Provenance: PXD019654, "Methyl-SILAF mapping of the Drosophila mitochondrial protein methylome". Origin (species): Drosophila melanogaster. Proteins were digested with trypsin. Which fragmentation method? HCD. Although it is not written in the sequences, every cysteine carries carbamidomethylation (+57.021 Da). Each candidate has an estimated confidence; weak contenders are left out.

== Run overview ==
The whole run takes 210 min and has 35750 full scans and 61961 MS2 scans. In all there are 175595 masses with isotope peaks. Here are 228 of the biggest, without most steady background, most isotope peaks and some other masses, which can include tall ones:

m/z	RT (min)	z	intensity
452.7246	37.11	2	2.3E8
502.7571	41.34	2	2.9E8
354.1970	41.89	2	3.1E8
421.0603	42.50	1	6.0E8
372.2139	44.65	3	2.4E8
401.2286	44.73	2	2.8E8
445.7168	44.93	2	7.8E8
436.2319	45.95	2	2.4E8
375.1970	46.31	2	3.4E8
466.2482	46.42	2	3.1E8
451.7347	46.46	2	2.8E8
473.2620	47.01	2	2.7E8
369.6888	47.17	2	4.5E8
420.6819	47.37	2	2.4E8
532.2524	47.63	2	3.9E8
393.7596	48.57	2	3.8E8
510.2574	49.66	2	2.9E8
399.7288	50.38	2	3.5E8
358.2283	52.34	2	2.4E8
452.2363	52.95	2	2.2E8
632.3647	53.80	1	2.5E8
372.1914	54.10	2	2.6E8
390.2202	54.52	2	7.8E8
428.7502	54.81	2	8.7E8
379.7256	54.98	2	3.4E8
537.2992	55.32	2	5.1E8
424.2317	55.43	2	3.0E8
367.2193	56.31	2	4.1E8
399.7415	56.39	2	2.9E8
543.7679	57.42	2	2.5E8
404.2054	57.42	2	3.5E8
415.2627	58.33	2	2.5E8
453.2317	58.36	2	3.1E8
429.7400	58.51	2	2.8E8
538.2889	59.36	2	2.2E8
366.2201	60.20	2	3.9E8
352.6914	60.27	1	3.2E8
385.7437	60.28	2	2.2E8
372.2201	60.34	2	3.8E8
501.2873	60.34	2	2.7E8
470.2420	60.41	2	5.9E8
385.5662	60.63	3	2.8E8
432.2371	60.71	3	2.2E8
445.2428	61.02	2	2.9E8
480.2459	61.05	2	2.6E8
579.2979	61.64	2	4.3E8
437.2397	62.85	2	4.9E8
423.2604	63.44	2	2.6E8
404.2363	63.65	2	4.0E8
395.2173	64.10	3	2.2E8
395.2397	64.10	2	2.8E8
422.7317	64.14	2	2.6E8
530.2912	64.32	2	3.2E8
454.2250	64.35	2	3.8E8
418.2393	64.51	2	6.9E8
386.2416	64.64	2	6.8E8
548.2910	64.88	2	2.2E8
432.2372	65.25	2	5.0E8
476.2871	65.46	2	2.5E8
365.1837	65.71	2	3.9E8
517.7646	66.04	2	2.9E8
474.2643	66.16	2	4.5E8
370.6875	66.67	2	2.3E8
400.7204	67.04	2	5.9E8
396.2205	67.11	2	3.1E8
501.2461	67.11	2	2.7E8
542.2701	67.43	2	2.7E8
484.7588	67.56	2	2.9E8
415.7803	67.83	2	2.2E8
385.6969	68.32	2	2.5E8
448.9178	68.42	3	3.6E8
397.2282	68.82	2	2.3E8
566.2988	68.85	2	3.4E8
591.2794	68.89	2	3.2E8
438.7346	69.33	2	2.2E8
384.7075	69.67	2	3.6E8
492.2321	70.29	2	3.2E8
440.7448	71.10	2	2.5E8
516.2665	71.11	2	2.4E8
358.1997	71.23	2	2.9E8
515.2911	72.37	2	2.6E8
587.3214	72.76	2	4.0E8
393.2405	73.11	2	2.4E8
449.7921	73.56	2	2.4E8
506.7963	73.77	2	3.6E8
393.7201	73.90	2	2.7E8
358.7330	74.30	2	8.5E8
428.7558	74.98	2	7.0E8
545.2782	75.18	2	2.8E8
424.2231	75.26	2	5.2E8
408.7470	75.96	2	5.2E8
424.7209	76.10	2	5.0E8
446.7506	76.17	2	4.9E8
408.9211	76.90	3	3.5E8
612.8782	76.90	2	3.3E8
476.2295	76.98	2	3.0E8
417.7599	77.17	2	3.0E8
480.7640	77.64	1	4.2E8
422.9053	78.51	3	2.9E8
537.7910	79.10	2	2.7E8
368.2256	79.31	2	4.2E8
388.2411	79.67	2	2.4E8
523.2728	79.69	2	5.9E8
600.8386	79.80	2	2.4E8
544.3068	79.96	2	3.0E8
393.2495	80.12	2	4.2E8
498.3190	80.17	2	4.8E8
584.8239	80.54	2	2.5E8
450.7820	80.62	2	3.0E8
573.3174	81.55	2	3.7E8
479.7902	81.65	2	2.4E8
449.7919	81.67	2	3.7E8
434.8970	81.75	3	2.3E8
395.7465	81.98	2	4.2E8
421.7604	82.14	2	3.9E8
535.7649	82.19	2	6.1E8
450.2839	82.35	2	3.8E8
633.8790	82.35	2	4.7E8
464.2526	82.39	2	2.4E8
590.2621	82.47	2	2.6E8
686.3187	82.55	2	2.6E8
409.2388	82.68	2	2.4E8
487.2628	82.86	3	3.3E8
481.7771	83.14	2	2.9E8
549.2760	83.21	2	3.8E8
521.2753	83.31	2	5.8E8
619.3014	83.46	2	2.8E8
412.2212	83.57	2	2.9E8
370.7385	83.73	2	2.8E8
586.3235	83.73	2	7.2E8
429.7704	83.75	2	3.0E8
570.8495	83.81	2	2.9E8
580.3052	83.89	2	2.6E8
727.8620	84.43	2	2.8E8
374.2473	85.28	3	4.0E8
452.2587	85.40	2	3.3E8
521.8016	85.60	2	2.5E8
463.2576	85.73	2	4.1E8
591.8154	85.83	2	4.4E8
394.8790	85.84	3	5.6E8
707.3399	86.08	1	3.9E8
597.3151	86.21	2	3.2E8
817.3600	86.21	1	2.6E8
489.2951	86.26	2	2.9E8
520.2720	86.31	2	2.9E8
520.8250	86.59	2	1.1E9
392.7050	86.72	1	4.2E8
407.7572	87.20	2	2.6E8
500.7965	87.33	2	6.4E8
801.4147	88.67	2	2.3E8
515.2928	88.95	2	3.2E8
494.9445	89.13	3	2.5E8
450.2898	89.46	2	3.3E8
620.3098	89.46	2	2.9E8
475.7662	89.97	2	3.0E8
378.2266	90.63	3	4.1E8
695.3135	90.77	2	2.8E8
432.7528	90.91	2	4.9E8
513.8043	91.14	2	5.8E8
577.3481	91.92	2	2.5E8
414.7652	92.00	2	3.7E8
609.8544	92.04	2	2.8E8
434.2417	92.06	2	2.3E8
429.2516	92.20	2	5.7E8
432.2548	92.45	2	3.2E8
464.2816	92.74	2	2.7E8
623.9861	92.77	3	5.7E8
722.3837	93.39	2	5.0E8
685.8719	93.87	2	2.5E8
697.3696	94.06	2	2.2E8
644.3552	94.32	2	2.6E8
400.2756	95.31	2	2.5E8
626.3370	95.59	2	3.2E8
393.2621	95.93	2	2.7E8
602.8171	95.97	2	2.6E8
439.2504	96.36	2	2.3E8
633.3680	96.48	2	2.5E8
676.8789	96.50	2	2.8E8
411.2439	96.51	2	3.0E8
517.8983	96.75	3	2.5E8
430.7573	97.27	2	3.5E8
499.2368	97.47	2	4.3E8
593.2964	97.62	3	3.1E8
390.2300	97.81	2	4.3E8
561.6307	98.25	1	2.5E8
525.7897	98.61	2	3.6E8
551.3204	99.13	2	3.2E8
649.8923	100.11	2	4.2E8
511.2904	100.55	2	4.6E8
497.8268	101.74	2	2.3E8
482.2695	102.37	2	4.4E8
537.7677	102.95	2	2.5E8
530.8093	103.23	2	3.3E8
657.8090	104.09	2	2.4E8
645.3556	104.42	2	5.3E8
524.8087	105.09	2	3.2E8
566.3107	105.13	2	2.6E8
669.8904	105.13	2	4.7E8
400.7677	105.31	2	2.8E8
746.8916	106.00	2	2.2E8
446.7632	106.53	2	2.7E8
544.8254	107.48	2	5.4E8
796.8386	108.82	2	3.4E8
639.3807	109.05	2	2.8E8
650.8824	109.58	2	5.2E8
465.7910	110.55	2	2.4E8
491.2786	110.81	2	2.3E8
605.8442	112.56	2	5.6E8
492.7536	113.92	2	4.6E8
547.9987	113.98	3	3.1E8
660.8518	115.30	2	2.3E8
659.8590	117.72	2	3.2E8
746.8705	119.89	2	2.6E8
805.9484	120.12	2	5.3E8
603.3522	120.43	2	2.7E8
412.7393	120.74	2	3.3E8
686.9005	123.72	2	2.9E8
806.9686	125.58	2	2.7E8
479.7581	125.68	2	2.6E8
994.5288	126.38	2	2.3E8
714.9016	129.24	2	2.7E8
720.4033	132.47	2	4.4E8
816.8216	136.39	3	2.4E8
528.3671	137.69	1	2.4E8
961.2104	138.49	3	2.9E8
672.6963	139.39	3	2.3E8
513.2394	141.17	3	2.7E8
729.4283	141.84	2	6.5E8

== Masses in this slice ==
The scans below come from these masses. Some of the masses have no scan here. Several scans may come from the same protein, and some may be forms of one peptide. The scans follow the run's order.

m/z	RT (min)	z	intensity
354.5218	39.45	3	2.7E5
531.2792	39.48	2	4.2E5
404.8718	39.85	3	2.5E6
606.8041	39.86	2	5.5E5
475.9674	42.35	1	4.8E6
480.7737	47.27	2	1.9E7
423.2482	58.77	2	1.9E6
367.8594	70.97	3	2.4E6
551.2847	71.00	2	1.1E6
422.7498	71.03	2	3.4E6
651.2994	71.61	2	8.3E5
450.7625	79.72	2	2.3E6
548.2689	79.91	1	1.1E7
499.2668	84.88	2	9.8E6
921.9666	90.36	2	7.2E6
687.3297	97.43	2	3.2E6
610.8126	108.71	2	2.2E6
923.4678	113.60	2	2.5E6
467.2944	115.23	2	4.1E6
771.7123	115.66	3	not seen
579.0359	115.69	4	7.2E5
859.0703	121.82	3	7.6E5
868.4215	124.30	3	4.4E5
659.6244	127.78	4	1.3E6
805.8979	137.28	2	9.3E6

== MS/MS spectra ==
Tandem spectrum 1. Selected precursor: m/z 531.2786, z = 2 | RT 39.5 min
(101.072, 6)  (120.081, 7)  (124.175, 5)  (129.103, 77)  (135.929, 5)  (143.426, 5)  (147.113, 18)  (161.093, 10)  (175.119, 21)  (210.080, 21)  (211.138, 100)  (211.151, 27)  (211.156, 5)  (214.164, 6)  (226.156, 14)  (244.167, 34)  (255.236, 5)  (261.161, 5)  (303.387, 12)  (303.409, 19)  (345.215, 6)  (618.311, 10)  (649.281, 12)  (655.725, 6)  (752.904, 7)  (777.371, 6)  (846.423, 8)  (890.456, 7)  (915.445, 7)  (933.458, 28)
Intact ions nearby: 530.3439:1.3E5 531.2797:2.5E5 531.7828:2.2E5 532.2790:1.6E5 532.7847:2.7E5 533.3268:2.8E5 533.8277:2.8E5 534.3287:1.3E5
Marked peaks: y1-18 at 129.103; y1 at 147.113; y2-18 at 226.156; y2 at 244.167; y3 at 345.215; y6 at 618.311; y8 at 846.423; b9 at 915.445; y9 at 933.458
Top hit: KSDISGETPK, 98%
Source protein: LP10114p (CG18858-RA, C3KGK6)

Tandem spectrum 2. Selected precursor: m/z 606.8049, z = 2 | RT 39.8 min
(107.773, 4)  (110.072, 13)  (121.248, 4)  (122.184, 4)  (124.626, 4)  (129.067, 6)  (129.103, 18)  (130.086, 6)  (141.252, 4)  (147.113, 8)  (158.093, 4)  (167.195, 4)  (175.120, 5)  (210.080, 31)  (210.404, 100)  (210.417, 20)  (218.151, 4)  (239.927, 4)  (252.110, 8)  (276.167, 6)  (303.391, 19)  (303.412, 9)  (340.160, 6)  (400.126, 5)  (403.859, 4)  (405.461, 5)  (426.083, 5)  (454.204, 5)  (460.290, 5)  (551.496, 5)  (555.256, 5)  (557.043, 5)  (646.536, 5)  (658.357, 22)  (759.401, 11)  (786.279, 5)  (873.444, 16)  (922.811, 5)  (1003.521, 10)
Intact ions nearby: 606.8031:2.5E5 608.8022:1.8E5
Marked peaks: immonium H at 110.072; y1-17 at 158.093; y1 at 175.120; y2 at 276.167; b3 at 340.160; b4 at 454.204; b5 at 555.256; y6 at 658.357; y7 at 759.401; y8 at 873.444
Top hit: TTHNTPGVETR, 99%
Source protein: LP10114p (CG18858-RA, C3KGK6)

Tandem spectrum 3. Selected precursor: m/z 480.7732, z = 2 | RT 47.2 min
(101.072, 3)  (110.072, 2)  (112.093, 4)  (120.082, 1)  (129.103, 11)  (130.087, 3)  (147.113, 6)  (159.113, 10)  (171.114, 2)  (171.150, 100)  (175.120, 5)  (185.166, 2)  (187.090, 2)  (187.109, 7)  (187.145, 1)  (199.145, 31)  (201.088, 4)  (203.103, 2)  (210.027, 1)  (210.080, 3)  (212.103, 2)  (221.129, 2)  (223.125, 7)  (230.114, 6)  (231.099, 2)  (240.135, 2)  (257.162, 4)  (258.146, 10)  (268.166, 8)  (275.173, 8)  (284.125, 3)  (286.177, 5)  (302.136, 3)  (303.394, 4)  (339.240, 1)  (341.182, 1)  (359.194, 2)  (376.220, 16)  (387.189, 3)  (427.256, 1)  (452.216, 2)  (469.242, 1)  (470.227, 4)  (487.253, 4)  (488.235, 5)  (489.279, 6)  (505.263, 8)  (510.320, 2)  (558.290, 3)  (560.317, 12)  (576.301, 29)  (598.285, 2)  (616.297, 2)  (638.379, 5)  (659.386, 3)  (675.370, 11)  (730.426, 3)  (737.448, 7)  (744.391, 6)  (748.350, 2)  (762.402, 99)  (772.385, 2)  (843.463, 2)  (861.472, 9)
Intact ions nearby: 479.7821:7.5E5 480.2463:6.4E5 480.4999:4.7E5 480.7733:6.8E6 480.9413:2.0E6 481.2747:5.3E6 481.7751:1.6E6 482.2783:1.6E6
Marked peaks: immonium Q at 101.072; y1-18 at 129.103; y1-17 at 130.087; y1 at 147.113; VS-28 internal at 159.113; VA internal at 171.114; a2 at 171.150; VS internal at 187.109; b2 at 199.145; AE internal at 201.088; ET-28 internal at 203.103; TQ-18 internal at 212.103; TQ internal at 230.114; ET internal at 231.099; y2-18 at 257.162; y2-17 at 258.146; b3-18 at 268.166; y2 at 275.173; AET-18 internal at 284.125; b3 at 286.177; AET internal at 302.136; y3-17 at 359.194; y3 at 376.220; SVAE internal at 387.189; y4-18 at 487.253; y4-17 at 488.235; y4 at 505.263; y5-18 at 558.290; y5 at 576.301; y6 at 675.370; y7-18 at 744.391; y7 at 762.402; y8-18 at 843.463; y8 at 861.472
Top hit: VVSVAETQK, 99%
Source protein: RH04289p (SdhC, Q8MYW1)
Likely co-fragmented peptide: RNKTPNAVAGAVSR/3 at m/z 480.94, with y1 at 175.120; y5 at 489.279; y6 at 560.317; y7 at 659.386; y8 at 730.426

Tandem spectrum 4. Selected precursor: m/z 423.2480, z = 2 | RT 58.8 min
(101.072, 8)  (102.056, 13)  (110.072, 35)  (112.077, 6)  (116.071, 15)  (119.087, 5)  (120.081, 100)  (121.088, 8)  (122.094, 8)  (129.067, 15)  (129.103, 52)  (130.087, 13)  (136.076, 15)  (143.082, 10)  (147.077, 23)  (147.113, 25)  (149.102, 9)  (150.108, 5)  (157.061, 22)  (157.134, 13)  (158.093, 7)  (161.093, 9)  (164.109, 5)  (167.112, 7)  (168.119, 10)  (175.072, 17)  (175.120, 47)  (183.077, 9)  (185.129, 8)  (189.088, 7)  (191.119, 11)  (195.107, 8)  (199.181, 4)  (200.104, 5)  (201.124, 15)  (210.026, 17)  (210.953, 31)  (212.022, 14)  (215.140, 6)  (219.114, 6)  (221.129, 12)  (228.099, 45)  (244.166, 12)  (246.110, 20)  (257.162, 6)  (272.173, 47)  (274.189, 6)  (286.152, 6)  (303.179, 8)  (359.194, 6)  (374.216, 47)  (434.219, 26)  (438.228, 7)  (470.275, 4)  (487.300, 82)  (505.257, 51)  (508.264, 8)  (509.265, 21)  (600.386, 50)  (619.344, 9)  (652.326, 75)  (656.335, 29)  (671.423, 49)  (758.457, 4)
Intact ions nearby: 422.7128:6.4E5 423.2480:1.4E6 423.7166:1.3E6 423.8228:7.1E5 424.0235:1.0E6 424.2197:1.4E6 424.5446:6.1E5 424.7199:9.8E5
Marked peaks: immonium Q at 101.072; a2 at 147.077; b2-18 at 157.061; y1-17 at 158.093; b2 at 175.072; y1 at 175.120; b3-18 at 228.099; b3 at 246.110; y2-17 at 286.152; y2 at 303.179; b4 at 359.194; y3 at 374.216; y4-17 at 470.275; y4 at 487.300; y5 at 600.386; y6 at 671.423; y7 at 758.457
Top hit: SSALLAQR, 99%
Source protein: beta-N-acetylhexosaminidase (Hexo2, Q9W3C4)

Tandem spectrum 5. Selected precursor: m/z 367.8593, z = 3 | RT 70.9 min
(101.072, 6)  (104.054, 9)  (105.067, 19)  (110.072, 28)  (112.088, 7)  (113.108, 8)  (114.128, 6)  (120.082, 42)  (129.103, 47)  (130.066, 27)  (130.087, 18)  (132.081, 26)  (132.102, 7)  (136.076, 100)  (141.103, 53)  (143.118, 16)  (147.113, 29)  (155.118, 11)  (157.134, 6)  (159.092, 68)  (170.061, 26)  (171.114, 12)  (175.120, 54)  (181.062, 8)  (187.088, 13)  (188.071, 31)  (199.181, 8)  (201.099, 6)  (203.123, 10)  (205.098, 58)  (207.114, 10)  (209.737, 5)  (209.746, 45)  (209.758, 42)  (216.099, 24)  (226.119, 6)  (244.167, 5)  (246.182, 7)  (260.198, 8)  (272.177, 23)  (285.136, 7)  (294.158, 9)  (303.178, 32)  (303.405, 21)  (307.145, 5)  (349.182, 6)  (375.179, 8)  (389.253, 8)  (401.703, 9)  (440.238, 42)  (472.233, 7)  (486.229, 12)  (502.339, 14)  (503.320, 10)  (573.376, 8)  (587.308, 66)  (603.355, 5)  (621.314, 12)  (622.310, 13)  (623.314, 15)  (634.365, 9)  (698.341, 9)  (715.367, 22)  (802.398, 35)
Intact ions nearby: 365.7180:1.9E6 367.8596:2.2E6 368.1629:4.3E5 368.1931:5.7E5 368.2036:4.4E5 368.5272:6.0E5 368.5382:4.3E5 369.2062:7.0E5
Marked peaks: immonium Q at 101.072; immonium H at 110.072; immonium R-17 at 112.088; immonium F at 120.082; immonium W at 159.092; y1 at 175.120; a2 at 272.177; y4^2+ at 294.158; y2 at 303.178; y6^2+ at 401.703; y3 at 440.238; y7-17^2+ at 486.229; y4 at 587.308; y5-17 at 698.341; y5 at 715.367; y6 at 802.398
Top hit: LWSQFHQR, 98%
Source protein: beta-N-acetylhexosaminidase (Hexo2, Q9W3C4)

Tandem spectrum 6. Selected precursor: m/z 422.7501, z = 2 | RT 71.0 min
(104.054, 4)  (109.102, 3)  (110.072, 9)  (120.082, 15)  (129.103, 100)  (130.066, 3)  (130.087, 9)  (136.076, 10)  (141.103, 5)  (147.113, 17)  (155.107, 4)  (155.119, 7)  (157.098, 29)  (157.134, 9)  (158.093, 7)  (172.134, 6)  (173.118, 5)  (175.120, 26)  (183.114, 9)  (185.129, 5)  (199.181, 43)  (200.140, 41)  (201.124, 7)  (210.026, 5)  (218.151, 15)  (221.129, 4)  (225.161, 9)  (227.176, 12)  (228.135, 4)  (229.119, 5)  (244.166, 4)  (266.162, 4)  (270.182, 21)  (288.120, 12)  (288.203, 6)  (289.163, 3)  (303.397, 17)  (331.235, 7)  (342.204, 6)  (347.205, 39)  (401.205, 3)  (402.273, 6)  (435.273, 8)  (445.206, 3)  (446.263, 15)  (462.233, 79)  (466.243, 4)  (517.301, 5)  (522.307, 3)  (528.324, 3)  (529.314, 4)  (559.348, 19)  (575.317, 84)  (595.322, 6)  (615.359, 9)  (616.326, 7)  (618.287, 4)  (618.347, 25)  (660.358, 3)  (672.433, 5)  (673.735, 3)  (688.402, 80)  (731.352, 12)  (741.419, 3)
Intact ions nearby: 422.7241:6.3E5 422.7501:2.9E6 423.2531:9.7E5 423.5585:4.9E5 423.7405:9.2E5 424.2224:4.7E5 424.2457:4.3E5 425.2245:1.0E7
Marked peaks: a2 at 129.103; b2 at 157.098; y1-17 at 158.093; y1 at 175.120; LL-28 internal at 199.181; LD-28 internal at 201.124; LL internal at 227.176; LD internal at 229.119; b3 at 270.182; DTA internal at 288.120; LLD internal at 342.204; y3 at 347.205; LDTA internal at 401.205; y4-17 at 445.206; y4 at 462.233; y5 at 575.317; y6 at 688.402
Top hit: GVLLDTAR, 99%
Source protein: beta-N-acetylhexosaminidase (Hexo2, Q9W3C4)
Likely co-fragmented peptide: NITDALAK/2 at m/z 423.24, with y1 at 147.113; y2 at 218.151; b2 at 228.135; y3 at 331.235; y4 at 402.273; y5 at 517.301; y6 at 618.347

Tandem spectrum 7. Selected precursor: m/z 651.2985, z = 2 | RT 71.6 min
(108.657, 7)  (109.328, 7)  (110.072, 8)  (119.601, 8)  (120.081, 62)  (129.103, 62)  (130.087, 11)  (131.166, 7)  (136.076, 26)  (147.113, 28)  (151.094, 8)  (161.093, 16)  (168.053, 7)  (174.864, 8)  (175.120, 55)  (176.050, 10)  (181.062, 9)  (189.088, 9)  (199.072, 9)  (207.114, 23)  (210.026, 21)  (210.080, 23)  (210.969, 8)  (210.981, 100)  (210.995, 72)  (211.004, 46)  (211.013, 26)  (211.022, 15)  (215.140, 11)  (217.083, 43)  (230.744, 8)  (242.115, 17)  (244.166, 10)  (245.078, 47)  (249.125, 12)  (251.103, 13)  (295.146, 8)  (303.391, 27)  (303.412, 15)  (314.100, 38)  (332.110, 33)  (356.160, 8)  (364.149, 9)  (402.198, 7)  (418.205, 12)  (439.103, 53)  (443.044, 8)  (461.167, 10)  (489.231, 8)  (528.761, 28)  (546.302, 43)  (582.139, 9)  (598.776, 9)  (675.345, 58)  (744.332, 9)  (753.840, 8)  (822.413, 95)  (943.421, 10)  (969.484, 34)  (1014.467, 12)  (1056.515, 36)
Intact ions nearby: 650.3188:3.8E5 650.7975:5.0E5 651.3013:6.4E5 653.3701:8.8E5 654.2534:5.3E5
Marked peaks: immonium F at 120.081; y1 at 175.120; a2 at 217.083; b2 at 245.078; FF internal at 295.146; b3-18 at 314.100; b3 at 332.110; ESF internal at 364.149; y3 at 418.205; b4-18 at 461.167; y8^2+ at 528.761; y4 at 546.302; y5 at 675.345; y6 at 822.413; y7 at 969.484; y8 at 1056.515
Top hit: DESFFEKNER via the M+1 peak, 99%
Source protein: RH04289p (SdhC, Q8MYW1)

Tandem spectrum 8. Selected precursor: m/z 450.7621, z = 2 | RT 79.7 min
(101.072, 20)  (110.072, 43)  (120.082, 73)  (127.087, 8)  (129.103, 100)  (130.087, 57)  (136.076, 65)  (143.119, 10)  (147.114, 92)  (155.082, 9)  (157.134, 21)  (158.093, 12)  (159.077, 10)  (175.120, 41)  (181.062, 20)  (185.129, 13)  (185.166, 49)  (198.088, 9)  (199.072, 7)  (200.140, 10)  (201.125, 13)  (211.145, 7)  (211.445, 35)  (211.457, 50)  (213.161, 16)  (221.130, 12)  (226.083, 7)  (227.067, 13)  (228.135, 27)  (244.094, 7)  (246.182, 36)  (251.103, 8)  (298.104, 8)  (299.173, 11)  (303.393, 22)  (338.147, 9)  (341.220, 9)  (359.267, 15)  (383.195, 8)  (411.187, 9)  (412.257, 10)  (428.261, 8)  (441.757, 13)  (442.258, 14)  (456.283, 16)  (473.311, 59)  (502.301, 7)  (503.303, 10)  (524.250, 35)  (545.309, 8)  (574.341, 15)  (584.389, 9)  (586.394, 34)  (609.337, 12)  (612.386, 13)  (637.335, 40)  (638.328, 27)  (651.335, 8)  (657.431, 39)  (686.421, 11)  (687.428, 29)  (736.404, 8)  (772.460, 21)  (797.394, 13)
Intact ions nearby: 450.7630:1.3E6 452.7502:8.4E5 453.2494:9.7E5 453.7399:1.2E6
Marked peaks: a1 at 101.072; y1-18 at 129.103; y1-17 at 130.087; y1 at 147.114; b2-18 at 226.083; b2-17 at 227.067; b2 at 244.094; y2 at 246.182; b3-17 at 298.104; ALN internal at 299.173; LNL internal at 341.220; y3 at 359.267; b4-17 at 411.187; ALNL internal at 412.257; precursor-18^2+ at 441.757; y4-17 at 456.283; y4 at 473.311; b5-18 at 524.250; y5 at 586.394; b6-18 at 637.335; y6 at 657.431; b7-18 at 736.404; y7 at 772.460
Top hit: QDALNLVK, 99%
Source protein: beta-N-acetylhexosaminidase (Hexo2, Q9W3C4)

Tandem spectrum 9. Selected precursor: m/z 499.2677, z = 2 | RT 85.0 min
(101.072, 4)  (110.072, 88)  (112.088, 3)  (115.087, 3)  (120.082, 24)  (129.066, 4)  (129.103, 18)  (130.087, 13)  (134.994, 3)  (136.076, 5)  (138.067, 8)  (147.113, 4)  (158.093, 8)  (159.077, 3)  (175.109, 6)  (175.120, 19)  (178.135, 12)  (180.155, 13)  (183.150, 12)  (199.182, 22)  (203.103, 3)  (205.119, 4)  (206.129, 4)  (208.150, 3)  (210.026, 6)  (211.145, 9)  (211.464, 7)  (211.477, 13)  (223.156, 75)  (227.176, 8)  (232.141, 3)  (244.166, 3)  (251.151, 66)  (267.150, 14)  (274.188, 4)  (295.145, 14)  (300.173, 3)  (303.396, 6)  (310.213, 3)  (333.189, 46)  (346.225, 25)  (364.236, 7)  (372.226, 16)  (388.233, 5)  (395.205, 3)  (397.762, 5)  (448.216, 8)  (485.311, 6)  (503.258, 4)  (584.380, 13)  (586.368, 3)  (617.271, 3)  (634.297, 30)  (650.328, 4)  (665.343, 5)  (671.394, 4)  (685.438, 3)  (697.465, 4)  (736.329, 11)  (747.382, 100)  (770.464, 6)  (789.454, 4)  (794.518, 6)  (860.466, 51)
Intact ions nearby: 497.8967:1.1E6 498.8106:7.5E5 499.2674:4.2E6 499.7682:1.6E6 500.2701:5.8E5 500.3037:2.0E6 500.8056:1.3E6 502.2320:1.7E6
Marked peaks: immonium H at 110.072; immonium R-17 at 112.088; y1-17 at 158.093; TG internal at 159.077; y1 at 175.120; LL-28 internal at 199.182; a2 at 223.156; LL internal at 227.176; y2 at 232.141; b2 at 251.151; LW internal at 300.173; y3 at 333.189; b3-18 at 346.225; b3 at 364.236; y4 at 448.216; y5-17 at 617.271; y5 at 634.297; b5 at 665.343; y6 at 747.382; y7 at 860.466
Top hit: HLLWDTGR, 99%
Source protein: RH04289p (SdhC, Q8MYW1)

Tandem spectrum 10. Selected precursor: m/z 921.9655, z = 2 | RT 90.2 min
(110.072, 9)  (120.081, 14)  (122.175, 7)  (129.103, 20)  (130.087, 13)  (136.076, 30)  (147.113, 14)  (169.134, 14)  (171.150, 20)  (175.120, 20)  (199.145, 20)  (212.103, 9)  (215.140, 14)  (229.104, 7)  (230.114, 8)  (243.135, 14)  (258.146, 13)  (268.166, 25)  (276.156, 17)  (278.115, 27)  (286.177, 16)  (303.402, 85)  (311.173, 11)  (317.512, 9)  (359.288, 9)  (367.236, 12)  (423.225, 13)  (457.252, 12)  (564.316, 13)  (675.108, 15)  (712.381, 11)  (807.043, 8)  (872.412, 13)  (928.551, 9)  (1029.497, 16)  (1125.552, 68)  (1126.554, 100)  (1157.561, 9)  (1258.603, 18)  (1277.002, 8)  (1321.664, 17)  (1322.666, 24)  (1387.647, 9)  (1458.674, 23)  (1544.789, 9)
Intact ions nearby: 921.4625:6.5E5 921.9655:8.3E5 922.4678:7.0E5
Relative to scan 3, this peptide measures about 882.38 Da heavier. Shared peaks include that scan's b2, b3 and y1. Moved by the same mass: scan 3's y2 to 1157.561 (y9 here), y3 to 1258.603 (y10 here), y4 to 1387.647 (y11 here), y5 to 1458.674 (y12 here).
Marked peaks: immonium F at 120.081; y1-18 at 129.103; y1-17 at 130.087; y1 at 147.113; a2 at 171.150; b2 at 199.145; y2-18 at 258.146; b3-18 at 268.166; y2 at 276.156; b3 at 286.177; b4-18 at 367.236; y3 at 423.225; y8 at 1029.497; y9 at 1157.561; y10 at 1258.603; y11 at 1387.647; y12 at 1458.674
Top hit: VVSVAETQKDESFFEK, 99%
Source protein: RH04289p (SdhC, Q8MYW1)

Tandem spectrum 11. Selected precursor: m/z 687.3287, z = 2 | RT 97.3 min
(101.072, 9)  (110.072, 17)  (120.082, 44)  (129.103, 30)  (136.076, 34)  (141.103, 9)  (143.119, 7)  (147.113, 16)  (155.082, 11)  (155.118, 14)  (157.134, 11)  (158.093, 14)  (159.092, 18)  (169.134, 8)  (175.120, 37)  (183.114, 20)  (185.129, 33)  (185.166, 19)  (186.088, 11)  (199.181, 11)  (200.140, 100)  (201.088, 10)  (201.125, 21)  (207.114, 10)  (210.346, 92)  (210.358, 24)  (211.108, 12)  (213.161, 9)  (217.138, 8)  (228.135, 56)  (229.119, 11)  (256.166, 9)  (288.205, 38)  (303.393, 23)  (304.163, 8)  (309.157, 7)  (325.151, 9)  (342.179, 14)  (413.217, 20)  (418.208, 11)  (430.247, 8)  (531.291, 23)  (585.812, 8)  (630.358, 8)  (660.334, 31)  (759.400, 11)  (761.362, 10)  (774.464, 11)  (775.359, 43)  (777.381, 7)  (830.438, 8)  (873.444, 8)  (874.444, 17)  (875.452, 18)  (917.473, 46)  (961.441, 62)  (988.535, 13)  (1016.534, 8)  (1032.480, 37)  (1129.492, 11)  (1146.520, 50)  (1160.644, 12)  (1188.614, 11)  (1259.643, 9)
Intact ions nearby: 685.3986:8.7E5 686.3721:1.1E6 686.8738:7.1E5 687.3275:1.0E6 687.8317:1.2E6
Marked peaks: y1-17 at 158.093; immonium W at 159.092; y1 at 175.120; NA internal at 186.088; a2 at 200.140; b2-17 at 211.108; b2 at 228.135; y2 at 304.163; b3-17 at 325.151; b3 at 342.179; b4 at 413.217; y3 at 418.208; y4 at 531.291; y5 at 660.334; y6 at 775.359; y7 at 961.441; y8 at 1032.480; y9-17 at 1129.492; y9 at 1146.520
Top hit: NLNAWDEINER, 99%
Source protein: beta-N-acetylhexosaminidase (Hexo2, Q9W3C4)
Likely co-fragmented peptide: FGPGVSAEVGADLR/2 at m/z 687.86, with y2 at 288.205; y6 at 630.358; y7 at 759.400; y8 at 830.438; y9 at 917.473

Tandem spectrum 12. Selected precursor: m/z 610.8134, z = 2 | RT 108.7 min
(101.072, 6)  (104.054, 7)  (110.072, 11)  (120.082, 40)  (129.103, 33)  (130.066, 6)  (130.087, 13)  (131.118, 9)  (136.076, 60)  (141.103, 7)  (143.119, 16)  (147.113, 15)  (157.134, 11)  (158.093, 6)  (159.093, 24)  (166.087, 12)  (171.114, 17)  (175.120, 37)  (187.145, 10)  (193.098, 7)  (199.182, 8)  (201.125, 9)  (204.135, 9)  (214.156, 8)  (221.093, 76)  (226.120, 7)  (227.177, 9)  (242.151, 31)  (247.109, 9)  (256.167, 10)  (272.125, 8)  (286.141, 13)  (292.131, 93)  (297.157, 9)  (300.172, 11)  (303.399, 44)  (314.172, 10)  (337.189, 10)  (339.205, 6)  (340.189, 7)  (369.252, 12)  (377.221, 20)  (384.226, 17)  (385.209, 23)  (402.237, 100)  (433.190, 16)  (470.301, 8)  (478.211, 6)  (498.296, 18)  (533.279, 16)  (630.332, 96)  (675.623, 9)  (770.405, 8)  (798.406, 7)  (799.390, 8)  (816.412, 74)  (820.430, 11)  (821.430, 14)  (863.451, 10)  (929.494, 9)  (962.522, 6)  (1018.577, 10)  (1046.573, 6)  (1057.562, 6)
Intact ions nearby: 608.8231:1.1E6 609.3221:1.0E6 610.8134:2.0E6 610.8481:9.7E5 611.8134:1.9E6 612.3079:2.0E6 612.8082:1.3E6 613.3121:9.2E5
Marked peaks: immonium M at 104.054; y1-18 at 129.103; y1-17 at 130.087; immonium Y at 136.076; y1 at 147.113; immonium W at 159.093; a2 at 193.098; y2 at 204.135; b2 at 221.093; GAI internal at 242.151; b3 at 292.131; IW internal at 300.172; y4-18 at 384.226; y4-17 at 385.209; y4 at 402.237; y5 at 533.279; y6 at 630.332; y7-18 at 798.406; y7-17 at 799.390; y7 at 816.412; y8 at 929.494; y10 at 1057.562
Top hit: YGAIWPMPTGK, 99%
Source protein: beta-N-acetylhexosaminidase (Hexo2, Q9W3C4)

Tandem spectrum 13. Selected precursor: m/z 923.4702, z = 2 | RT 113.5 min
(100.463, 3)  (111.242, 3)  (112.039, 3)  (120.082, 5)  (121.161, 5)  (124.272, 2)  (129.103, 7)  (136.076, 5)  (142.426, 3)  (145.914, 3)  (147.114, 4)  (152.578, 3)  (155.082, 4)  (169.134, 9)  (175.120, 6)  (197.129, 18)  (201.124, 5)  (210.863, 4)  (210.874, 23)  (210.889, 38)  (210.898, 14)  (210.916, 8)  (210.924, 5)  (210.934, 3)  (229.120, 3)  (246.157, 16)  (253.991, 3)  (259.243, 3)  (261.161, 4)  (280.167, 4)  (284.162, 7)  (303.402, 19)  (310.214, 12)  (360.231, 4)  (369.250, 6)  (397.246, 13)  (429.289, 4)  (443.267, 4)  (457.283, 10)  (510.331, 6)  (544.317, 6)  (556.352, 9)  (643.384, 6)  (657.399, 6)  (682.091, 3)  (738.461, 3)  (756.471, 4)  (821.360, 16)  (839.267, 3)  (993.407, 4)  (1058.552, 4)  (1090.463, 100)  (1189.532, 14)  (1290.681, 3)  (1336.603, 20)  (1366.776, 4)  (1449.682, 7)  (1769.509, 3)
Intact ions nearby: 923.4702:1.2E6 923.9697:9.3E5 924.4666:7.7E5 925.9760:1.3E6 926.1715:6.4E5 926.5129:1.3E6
Marked peaks: immonium F at 120.082; PG internal at 155.082; PV-28 internal at 169.134; y1 at 175.120; PV internal at 197.129; b2 at 201.124; y2 at 246.157; IF internal at 261.161; b3-18 at 280.167; SPV internal at 284.162; PVI internal at 310.214; VIF internal at 360.231; a4 at 369.250; b4 at 397.246; PVIF internal at 457.283; b5 at 510.331; PVIFV internal at 556.352; b6 at 657.399; b7-18 at 738.461; b7 at 756.471; y8 at 821.360; y10 at 993.407; y11 at 1090.463; y12 at 1189.532; y13 at 1336.603; y14 at 1449.682
Top hit: LSPVIFVPGDGGSQMDAR, 99%
Source protein: LP10114p (CG18858-RA, C3KGK6)

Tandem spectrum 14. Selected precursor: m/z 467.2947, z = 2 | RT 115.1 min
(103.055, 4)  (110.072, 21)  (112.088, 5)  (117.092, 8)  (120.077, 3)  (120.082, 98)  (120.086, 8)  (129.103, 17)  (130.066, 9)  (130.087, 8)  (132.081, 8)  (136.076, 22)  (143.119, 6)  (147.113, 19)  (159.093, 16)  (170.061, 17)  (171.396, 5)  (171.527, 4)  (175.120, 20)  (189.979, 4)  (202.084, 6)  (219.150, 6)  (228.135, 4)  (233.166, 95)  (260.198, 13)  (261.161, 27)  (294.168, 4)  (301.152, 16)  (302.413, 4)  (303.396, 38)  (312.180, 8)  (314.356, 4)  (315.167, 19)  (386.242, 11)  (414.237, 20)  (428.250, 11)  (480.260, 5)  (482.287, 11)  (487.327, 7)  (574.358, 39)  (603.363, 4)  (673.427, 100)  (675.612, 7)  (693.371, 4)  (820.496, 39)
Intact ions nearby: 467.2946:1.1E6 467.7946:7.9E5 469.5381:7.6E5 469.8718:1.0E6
Marked peaks: immonium F at 120.082; y1-18 at 129.103; y1-17 at 130.087; y1 at 147.113; SN internal at 202.084; NL internal at 228.135; a2 at 233.166; y2 at 260.198; b2 at 261.161; VSN internal at 301.152; SNL internal at 315.167; VSNL internal at 414.237; SNLL internal at 428.250; y4 at 487.327; y5 at 574.358; y6 at 673.427; y7 at 820.496
Top hit: LFVSNLLK, 99%
Source protein: beta-N-acetylhexosaminidase (Hexo2, Q9W3C4)

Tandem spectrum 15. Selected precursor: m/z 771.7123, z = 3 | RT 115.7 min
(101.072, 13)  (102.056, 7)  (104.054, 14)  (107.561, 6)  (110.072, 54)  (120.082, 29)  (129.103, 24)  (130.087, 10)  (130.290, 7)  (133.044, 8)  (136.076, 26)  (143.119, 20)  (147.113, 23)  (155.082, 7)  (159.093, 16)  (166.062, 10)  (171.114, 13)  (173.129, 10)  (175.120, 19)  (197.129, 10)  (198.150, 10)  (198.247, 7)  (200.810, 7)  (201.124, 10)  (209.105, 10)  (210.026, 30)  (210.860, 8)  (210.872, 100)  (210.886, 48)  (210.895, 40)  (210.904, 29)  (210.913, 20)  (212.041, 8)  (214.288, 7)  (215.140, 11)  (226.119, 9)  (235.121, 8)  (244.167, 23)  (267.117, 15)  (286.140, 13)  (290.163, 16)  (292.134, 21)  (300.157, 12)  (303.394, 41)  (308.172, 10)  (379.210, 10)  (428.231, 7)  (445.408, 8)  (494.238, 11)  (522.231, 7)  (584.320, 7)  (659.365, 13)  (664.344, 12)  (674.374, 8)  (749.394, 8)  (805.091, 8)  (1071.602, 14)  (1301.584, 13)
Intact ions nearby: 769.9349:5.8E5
Marked peaks: immonium Q at 101.072; immonium E at 102.056; immonium H at 110.072; immonium C(cam) at 133.044; a2 at 143.119; immonium W at 159.093; b2 at 171.114; DAV internal at 286.140; b3-18 at 290.163; y2 at 292.134; b3 at 308.172; b4 at 379.210; b5 at 494.238; b7 at 664.344; y10 at 1301.584
Top hit: GIHADAVIPHWCVLHEGQCL via the M+1 peak, 90%
Source protein: beta-N-acetylhexosaminidase (Hexo2, Q9W3C4)

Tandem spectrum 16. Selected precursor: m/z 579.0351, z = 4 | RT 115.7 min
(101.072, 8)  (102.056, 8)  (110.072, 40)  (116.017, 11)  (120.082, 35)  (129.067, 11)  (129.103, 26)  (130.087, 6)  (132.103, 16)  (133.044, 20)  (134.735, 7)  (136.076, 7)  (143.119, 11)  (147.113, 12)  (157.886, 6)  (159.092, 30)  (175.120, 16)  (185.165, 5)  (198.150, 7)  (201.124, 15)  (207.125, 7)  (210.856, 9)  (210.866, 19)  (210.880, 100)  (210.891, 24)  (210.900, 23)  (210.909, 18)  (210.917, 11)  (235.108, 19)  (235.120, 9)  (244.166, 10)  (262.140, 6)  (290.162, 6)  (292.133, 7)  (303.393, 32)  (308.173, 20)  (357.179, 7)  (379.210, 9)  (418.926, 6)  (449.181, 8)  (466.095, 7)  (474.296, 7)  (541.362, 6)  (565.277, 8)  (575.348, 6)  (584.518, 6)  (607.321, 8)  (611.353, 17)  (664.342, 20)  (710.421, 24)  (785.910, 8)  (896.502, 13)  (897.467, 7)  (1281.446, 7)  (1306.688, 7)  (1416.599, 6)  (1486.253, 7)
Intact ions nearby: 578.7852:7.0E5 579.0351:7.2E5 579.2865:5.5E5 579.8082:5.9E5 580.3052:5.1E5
Marked peaks: immonium Q at 101.072; immonium E at 102.056; immonium H at 110.072; y1 at 132.103; immonium C(cam) at 133.044; a2 at 143.119; immonium W at 159.092; b3-18 at 290.162; y2 at 292.133; b3 at 308.173; ADAV internal at 357.179; b4 at 379.210; b6 at 565.277; b7 at 664.342
Top hit: GIHADAVIPHWCVLHEGQCL via the M+1 peak, 90%
Source protein: beta-N-acetylhexosaminidase (Hexo2, Q9W3C4)

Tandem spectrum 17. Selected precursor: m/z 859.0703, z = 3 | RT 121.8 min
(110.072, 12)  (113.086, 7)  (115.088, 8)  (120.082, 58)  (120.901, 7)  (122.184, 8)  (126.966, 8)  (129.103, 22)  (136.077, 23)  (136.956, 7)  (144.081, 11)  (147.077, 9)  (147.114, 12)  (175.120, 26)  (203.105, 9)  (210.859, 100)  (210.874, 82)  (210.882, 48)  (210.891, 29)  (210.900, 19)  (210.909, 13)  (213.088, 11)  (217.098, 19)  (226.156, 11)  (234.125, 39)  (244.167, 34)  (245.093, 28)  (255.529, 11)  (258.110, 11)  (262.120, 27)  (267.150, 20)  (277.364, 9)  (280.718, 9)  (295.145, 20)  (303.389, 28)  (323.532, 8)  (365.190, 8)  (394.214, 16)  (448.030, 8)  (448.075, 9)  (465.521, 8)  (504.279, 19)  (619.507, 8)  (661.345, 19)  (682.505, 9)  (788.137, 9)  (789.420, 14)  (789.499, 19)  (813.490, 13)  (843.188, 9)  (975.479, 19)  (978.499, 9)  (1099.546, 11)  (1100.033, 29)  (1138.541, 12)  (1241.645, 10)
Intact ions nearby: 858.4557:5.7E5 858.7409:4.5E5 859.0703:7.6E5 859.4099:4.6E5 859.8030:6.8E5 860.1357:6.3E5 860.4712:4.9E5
Marked peaks: immonium H at 110.072; immonium F at 120.082; immonium Y at 136.077; y1 at 175.120; a2 at 234.125; b2-17 at 245.093; b2 at 262.120; y4 at 504.279; y7 at 789.420; y9 at 975.479; y19^2+ at 1100.033; y10 at 1138.541
Top hit: NFDPPN(deam)VELHCLYGEGIDTVER, 70% / NFDPPNVELHCLYGEGIDTVER via the M+1 peak, 15%
Source protein: LP10114p (CG18858-RA, C3KGK6)

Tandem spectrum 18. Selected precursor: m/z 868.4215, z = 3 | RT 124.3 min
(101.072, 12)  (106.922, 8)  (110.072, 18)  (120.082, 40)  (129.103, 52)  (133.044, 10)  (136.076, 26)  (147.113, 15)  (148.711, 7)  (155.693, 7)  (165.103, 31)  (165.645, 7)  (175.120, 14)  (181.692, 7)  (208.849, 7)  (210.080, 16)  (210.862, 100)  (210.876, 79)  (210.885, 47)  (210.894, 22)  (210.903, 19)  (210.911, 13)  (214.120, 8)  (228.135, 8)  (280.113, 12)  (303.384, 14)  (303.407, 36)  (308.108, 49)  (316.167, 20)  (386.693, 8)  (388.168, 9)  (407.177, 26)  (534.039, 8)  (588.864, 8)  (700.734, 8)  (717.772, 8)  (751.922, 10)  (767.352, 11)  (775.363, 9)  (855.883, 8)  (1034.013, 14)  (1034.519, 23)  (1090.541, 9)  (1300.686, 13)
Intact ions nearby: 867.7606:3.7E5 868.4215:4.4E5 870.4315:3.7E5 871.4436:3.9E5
Marked peaks: immonium Q at 101.072; immonium H at 110.072; immonium F at 120.082; y1-18 at 129.103; immonium C(cam) at 133.044; immonium Y at 136.076; y1 at 147.113; a2 at 280.113; b2 at 308.108; CVQ internal at 388.168; b3 at 407.177; y18^2+ at 1034.013; y18^2+ isotope at 1034.519; y9 at 1090.541; y11 at 1300.686
Top hit: FCVQPPCGQLNPLNDHMYAVLK via the M+2 peak, 60% / FCVQPPCGQLN(deam)PLNDHMYAVLK via the M+1 peak, 10% / FCVQ(deam)PPCGQLNPLNDHMYAVLK via the M+1 peak, 10% / FCVQPPCGQ(deam)LNPLNDHMYAVLK via the M+1 peak, 5%
Source protein: beta-N-acetylhexosaminidase (Hexo2, Q9W3C4)

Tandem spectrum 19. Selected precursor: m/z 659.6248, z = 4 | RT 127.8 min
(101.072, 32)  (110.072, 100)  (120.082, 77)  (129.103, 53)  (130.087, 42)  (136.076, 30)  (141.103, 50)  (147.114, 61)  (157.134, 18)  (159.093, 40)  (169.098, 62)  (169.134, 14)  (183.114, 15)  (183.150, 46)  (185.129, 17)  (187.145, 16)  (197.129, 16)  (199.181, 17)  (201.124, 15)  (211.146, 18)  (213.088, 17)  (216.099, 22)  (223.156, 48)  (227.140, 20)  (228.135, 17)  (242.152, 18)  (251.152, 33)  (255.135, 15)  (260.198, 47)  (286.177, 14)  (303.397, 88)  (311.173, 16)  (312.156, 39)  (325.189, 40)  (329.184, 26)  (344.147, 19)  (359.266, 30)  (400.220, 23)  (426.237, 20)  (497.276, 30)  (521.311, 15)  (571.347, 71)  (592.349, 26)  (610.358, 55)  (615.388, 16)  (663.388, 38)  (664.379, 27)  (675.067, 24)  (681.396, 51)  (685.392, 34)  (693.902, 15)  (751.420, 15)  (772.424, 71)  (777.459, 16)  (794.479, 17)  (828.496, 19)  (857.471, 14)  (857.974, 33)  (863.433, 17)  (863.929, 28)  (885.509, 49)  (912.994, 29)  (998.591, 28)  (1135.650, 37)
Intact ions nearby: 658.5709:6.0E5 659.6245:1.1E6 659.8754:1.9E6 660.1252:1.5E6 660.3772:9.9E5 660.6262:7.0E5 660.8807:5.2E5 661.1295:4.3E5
Marked peaks: immonium Q at 101.072; immonium H at 110.072; y1-18 at 129.103; y1-17 at 130.087; a2 at 141.103; y1 at 147.114; LA-28 internal at 157.134; b2 at 169.098; LS-18 internal at 183.114; PI-28 internal at 183.150; LA internal at 185.129; LS internal at 201.124; PI internal at 211.146; PD internal at 213.088; NT internal at 216.099; HL-28 internal at 223.156; IN internal at 228.135; LQ internal at 242.152; HL internal at 251.152; y2 at 260.198; y5^2+ at 286.177; INT-18 internal at 311.173; PDV internal at 312.156; PIN internal at 325.189; INT internal at 329.184; y3 at 359.266; NTLA internal at 400.220; PINT internal at 426.237; b5 at 497.276; y5 at 571.347; b6-18 at 592.349; b6 at 610.358; b7-18 at 663.388; b7 at 681.396; y6 at 685.392; y7 at 772.424; b8-17 at 777.459; b8 at 794.479; y15^2+ at 857.471; y8 at 885.509; y16-17^2+ at 912.994; y9 at 998.591; b11 at 1135.650
Top hit: APINTLALQNVDHLHILSNPDVLK, 99%
Source protein: LP10114p (CG18858-RA, C3KGK6)

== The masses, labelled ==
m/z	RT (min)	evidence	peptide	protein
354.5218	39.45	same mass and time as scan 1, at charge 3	KSDISGETPK	LP10114p (C3KGK6)
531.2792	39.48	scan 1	KSDISGETPK	LP10114p (C3KGK6)
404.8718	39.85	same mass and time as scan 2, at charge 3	TTHNTPGVETR	LP10114p (C3KGK6)
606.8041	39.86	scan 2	TTHNTPGVETR	LP10114p (C3KGK6)
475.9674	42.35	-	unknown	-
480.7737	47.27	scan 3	VVSVAETQK	SdhC
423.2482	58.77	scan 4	SSALLAQR	Hexo2
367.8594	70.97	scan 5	LWSQFHQR	Hexo2
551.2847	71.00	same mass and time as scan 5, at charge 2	LWSQFHQR	Hexo2
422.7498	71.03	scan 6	GVLLDTAR	Hexo2
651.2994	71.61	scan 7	DESFFEKNER via the M+1 peak	SdhC
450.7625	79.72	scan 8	QDALNLVK	Hexo2
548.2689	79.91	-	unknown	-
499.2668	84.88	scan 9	HLLWDTGR	SdhC
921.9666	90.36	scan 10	VVSVAETQKDESFFEK	SdhC
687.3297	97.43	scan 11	NLNAWDEINER	Hexo2
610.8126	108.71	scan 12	YGAIWPMPTGK	Hexo2
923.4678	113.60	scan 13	LSPVIFVPGDGGSQMDAR	LP10114p (C3KGK6)
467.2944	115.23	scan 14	LFVSNLLK	Hexo2
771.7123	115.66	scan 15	GIHADAVIPHWCVLHEGQCL via the M+1 peak	Hexo2
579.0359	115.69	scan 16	GIHADAVIPHWCVLHEGQCL via the M+1 peak	Hexo2
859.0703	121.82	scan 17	NFDPPN(deam)VELHCLYGEGIDTVER (uncertain)	LP10114p (C3KGK6)
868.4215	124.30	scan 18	FCVQPPCGQLNPLNDHMYAVLK via the M+2 peak (uncertain)	Hexo2
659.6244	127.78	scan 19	APINTLALQNVDHLHILSNPDVLK	LP10114p (C3KGK6)
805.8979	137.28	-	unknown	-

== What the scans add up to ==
- Scans 1, 2, 13, 17 and 19: 5 peptides of LP10114p (CG18858-RA, C3KGK6). These scans cover residues 50-67, 116-126, 333-354, 359-368 and 395-418 of its 427 residues.
- Scans 3, 7, 9 and 10: 4 peptides of RH04289p (SdhC, Q8MYW1). These scans cover residues 31-49 and 136-143 of its 171 residues.
- Scans 4, 5, 6, 8, 11, 12, 14, 15, 16 and 18: 9 peptides of beta-N-acetylhexosaminidase (Hexo2, Q9W3C4). These scans cover residues 90-100, 137-144, 239-246, 304-311, 357-378, 431-449, 583-590 and 603-622 of its 622 residues.